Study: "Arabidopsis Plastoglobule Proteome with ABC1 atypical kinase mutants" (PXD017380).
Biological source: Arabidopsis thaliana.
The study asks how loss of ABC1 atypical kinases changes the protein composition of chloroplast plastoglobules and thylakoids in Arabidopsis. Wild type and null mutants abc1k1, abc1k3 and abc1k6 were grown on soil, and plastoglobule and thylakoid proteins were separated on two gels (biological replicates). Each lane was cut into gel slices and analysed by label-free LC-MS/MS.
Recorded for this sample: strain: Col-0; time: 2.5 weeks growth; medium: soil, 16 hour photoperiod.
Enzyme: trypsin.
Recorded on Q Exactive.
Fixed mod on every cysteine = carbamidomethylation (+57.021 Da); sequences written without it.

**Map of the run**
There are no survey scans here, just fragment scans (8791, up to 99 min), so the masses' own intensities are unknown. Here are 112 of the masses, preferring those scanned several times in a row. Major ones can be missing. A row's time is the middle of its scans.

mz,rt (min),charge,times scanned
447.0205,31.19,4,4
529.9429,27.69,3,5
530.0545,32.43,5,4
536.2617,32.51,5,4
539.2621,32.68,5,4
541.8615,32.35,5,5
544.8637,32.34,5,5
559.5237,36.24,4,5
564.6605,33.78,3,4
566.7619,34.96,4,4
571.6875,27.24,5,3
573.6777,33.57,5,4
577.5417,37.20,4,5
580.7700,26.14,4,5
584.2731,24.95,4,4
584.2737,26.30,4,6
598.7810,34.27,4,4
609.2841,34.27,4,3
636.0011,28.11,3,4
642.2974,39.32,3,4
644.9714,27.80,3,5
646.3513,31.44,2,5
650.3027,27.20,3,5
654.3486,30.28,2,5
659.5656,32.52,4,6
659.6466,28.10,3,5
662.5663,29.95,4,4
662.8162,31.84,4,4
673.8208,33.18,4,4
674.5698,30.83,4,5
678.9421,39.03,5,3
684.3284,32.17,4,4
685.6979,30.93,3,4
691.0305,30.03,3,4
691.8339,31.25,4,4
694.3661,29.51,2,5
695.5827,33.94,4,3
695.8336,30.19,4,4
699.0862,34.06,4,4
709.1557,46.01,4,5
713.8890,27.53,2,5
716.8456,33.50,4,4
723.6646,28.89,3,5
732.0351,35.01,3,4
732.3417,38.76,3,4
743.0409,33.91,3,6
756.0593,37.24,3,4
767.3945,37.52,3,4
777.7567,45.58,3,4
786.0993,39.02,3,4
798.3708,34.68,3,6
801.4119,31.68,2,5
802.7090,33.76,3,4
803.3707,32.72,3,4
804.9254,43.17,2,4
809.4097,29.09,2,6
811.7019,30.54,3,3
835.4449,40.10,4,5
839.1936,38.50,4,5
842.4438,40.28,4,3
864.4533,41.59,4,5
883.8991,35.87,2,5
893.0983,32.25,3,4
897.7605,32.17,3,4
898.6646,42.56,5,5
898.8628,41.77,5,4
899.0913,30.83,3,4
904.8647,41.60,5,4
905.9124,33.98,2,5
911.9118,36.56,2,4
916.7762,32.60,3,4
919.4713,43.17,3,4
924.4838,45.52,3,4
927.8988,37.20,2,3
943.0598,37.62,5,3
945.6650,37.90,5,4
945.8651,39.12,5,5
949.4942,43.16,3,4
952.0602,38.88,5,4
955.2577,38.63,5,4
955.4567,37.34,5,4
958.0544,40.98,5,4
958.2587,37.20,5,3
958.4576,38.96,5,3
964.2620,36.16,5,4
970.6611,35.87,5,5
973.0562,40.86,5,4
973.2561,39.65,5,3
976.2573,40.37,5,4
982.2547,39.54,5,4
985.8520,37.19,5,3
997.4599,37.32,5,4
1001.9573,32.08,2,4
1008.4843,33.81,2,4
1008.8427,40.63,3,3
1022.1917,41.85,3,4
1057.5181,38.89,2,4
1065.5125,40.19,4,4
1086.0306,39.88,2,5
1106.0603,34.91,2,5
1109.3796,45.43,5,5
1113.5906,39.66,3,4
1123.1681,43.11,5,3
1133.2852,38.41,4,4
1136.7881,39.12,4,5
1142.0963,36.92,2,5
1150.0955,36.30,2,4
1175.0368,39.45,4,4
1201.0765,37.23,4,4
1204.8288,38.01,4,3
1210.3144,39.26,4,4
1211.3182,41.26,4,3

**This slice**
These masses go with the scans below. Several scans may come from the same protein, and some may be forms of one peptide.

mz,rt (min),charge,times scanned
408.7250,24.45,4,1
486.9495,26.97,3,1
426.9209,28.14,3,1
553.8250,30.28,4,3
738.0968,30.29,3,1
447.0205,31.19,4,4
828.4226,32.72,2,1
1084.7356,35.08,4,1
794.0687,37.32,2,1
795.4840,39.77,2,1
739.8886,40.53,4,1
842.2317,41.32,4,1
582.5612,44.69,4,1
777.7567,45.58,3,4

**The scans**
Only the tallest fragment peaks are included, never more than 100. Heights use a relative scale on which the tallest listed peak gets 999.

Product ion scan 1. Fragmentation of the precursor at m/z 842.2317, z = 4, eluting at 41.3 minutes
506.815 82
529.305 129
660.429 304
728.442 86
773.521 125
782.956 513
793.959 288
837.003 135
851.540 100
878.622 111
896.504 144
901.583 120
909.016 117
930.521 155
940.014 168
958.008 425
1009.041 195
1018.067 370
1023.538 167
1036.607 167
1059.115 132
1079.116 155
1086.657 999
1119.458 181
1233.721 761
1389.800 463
Ranking:
1. EGTLKPPVIKSSVDLPESVGVFGQQISLSLLK, probable
Annotation:
  506.815 y9-NH3++
  529.305 b5+
  660.429 y6+
  773.521 y7+
  782.956 b15++
  901.583 y8+
  930.521 b18-H2O++
  1009.041 b20-NH3++
  1086.657 y10+
  1233.721 y11+
  1389.800 y13+

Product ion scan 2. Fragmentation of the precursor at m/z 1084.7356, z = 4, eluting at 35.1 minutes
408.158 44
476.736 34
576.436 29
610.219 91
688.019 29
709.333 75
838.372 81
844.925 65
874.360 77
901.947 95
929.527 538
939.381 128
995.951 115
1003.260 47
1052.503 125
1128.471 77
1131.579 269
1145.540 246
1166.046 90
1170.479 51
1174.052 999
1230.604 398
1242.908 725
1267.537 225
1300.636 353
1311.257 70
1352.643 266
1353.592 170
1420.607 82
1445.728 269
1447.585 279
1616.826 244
Ranking:
1. FMESDPPRNEDEWGGEIGGETEADAGNGSAVSDPTWELKR, probable
Annotation:
  408.158 b3+
  610.219 b5+
  709.333 internal-PPRNED
  874.360 b15++
  901.947 y17++
  929.527 y7+
  1052.503 y20++
  1131.579 y9+
  1145.540 y22++
  1174.052 y23++
  1230.604 y24++
  1242.908 y35+++
  1267.537 b23++
  1445.728 y13+
  1447.585 b12+
  1616.826 y15+

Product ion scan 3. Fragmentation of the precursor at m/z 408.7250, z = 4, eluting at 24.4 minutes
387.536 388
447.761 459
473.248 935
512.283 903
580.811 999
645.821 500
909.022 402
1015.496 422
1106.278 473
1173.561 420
Ranking:
1. TLKEHEYIGMVRR, probable
Annotation:
  387.536 y9+++
  447.761 y7++
  473.248 y11+++
  512.283 y8++
  580.811 y9++

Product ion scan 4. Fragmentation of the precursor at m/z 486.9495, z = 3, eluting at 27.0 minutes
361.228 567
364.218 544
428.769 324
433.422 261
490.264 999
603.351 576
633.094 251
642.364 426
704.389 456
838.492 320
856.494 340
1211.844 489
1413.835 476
Ranking:
1. KIRDEITIEVSR, probable
Annotation:
  490.264 y4+
  603.351 y5+
  642.364 b5+
  704.389 y6+
  838.492 b7-H2O+
  856.494 b7+

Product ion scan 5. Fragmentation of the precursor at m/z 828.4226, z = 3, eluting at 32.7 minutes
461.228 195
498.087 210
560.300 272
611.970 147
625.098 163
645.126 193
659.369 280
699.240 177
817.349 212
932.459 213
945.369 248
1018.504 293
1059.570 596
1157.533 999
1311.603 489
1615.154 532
Ranking:
1. IVYDAGHSANEPGISAELVVANEK, probable
Annotation:
  461.228 y4+
  560.300 y5+
  659.369 y6+
  1059.570 y10+
  1157.533 b11+
  1311.603 b13+

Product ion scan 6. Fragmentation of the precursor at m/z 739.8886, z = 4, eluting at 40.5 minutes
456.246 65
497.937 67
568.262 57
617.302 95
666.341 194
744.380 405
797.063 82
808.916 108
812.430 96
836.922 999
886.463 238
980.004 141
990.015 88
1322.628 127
Ranking:
1. LVDQLPSVFGEVGQGVSEFRPSPLENR, possible
Annotation:
  456.246 b4+
  666.341 y11++
  744.380 y13++
  812.430 y7+
  836.922 y15++
  886.463 y16++

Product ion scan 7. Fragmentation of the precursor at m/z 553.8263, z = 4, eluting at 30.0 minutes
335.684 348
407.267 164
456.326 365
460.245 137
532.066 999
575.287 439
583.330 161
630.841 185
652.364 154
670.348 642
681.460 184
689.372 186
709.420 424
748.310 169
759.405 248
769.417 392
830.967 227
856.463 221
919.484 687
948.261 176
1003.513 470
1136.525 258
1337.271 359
Ranking:
1. SPSRIEVSFKEGTLKPPVIK, probable
Annotation:
  335.684 b6++
  407.267 internal-PPVI
  456.326 y4+
  532.066 y19++++
  630.841 b11++
  670.348 b6+
  681.460 y6+
  769.417 b7+
  856.463 b8+
  1003.513 b9+

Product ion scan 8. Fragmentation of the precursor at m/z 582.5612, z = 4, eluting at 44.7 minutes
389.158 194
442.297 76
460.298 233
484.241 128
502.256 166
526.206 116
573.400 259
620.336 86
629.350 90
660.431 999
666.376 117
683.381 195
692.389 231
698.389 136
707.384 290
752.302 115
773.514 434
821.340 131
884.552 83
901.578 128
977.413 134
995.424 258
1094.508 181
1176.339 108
Ranking:
1. SSVDLPESVGVFGQQISLSLLK with an aluminium ion in place of three protons (+23.958 Da); the site is not settled, possible
Annotation:
  442.297 y4-H2O+
  484.241 b5-H2O+
  502.256 b5+
  573.400 y5+
  660.431 y6+
  752.302 b7+
  773.514 y7+
  821.340 b8-H2O+
  884.552 y8-NH3+
  901.578 y8+
  977.413 b10-H2O+
  995.424 b10+
  1094.508 b11+

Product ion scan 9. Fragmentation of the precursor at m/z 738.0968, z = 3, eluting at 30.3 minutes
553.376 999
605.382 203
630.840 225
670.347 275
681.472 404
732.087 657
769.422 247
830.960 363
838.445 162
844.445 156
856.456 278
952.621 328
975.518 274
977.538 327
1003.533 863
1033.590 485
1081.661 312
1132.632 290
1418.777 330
The same neutral mass as scan 7, in a different charge state and at about the same time. Shared peaks include scan 7's b6+, b7+, b8+, b9+, b11++ and y6+.
Ranking:
1. SPSRIEVSFKEGTLKPPVIK, probable
Annotation:
  553.376 y5+
  605.382 y11++
  630.840 b11++
  670.347 b6+
  681.472 y6+
  732.087 precursor-H2O+++
  769.422 b7+
  838.445 b8-H2O+
  856.456 b8+
  952.621 y9+
  1003.533 b9+
  1033.590 b19++
  1081.661 y10+

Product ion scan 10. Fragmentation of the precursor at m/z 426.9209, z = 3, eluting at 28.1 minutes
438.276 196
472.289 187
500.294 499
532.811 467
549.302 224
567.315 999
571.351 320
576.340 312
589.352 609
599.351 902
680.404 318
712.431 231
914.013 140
Ranking:
1. TLREVIEKYK, confident
Annotation:
  438.276 y3+
  532.811 y8++
  549.302 y4-H2O+
  567.315 y4+
  589.352 y9++
  599.351 b5+
  680.404 y5+
  712.431 b6+

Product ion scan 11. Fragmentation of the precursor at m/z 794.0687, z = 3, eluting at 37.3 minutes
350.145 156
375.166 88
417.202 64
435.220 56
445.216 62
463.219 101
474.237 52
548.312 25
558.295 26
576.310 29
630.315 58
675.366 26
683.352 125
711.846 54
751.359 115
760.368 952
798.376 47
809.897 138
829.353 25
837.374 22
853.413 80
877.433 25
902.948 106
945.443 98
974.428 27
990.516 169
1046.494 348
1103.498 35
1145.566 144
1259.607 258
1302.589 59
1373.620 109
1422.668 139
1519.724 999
Ranking:
1. EGYLIVSVPYNVTFDHEQAAK, confident
Annotation:
  375.166 internal-PYN
  445.216 b4-H2O+
  463.219 b4+
  474.237 internal-VPYN
  548.312 a5+
  558.295 b5-H2O+
  576.310 b5+
  630.315 y11++
  675.366 b6+
  683.352 y6+
  711.846 y12++
  751.359 y13-H2O++
  760.368 y13++
  798.376 y7+
  809.897 y14++
  853.413 y15++
  902.948 y16++
  945.443 y8+
  1046.494 y9+
  1145.566 y10+
  1259.607 y11+
  1422.668 y12+
  1519.724 y13+

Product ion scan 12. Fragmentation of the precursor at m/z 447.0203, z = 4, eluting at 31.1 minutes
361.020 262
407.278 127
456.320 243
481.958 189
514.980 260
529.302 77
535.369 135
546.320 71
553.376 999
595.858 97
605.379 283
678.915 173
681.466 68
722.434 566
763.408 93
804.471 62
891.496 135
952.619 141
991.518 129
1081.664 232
Against scan 9, this peptide measures about 427.22 Da lighter. Shared peaks include scan 9's y5+, y6+, y9+, y10+ and y11++.
Ranking:
1. IEVSFKEGTLKPPVIK, confident
Annotation:
  456.320 y4+
  481.958 y13+++
  514.980 y14+++
  553.376 y5+
  605.379 y11++
  678.915 y12++
  681.466 y6+
  722.434 y13++
  952.619 y9+
  991.518 b9+
  1081.664 y10+

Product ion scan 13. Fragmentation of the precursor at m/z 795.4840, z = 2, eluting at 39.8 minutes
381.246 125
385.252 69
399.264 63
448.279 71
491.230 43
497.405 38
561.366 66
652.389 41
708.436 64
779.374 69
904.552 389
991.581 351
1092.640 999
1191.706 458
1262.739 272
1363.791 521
Ranking:
1. LLTAVTSPVFLSTLK, confident
Annotation:
  381.246 b4-H2O+
  399.264 b4+
  448.279 y4+
  561.366 y5+
  708.436 y6+
  904.552 y8+
  991.581 y9+
  1092.640 y10+
  1191.706 y11+
  1262.739 y12+
  1363.791 y13+

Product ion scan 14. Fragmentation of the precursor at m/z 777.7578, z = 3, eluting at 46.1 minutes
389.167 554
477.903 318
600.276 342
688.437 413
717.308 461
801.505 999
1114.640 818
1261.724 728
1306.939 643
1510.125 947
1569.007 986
Ranking:
1. SSVDLPESVGVFGQQIS[+27.9949]LSLLK, unlikely
2. SSVDLPESVGVFGQQISLS[+27.9949]LLK, unlikely
The peaks do not settle the modification site.
Annotation for the leading candidate:
  389.167 b4+
  688.437 y6+
  801.505 y7+
  1114.640 y10+
  1261.724 y11+

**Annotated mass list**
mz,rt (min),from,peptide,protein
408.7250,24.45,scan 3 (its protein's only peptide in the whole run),TLKEHEYIGMVRR,CHLP (rests on one peptide)
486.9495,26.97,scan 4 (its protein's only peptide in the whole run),KIRDEITIEVSR,FOLD4 (rests on one peptide)
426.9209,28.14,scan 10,TLREVIEKYK,SIR
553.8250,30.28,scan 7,SPSRIEVSFKEGTLKPPVIK,PAP3
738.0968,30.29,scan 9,SPSRIEVSFKEGTLKPPVIK,PAP3
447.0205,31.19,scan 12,IEVSFKEGTLKPPVIK,PAP3
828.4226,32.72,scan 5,IVYDAGHSANEPGISAELVVANEK,PIP
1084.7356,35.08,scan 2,FMESDPPRNEDEWGGEIGGETEADAGNGSAVSDPTWELKR,PAP3
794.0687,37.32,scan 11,EGYLIVSVPYNVTFDHEQAAK,Initiation factor 4F subunit (DUF1350) (Q9M236)
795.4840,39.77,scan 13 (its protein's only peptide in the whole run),LLTAVTSPVFLSTLK,ELT4 (rests on one peptide)
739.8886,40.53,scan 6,LVDQLPSVFGEVGQGVSEFRPSPLENR (uncertain),"Initiation factor 4F subunit (DUF1350) (Q9M236), if the peptide is right"
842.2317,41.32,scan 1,EGTLKPPVIKSSVDLPESVGVFGQQISLSLLK,PAP3
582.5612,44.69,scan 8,"SSVDLPESVGVFGQQISLSLLK plus an aluminium ion in place of three protons (+23.958 Da), site not determined (only a guess)","PAP3, if the peptide is right"
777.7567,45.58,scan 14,SSVDLPESVGVFGQQIS[+27.9949]LSLLK (only a guess),"PAP3, if the peptide is right"

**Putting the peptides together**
- Scans 1, 2, 7, 9 and 12: 4 peptides of Probable plastid-lipid-associated protein 3, chloroplastic (PAP3, O82291). These scans cover residues 116-155 and 268-309 of its 376 residues. Scans 8 and 14 may belong here too.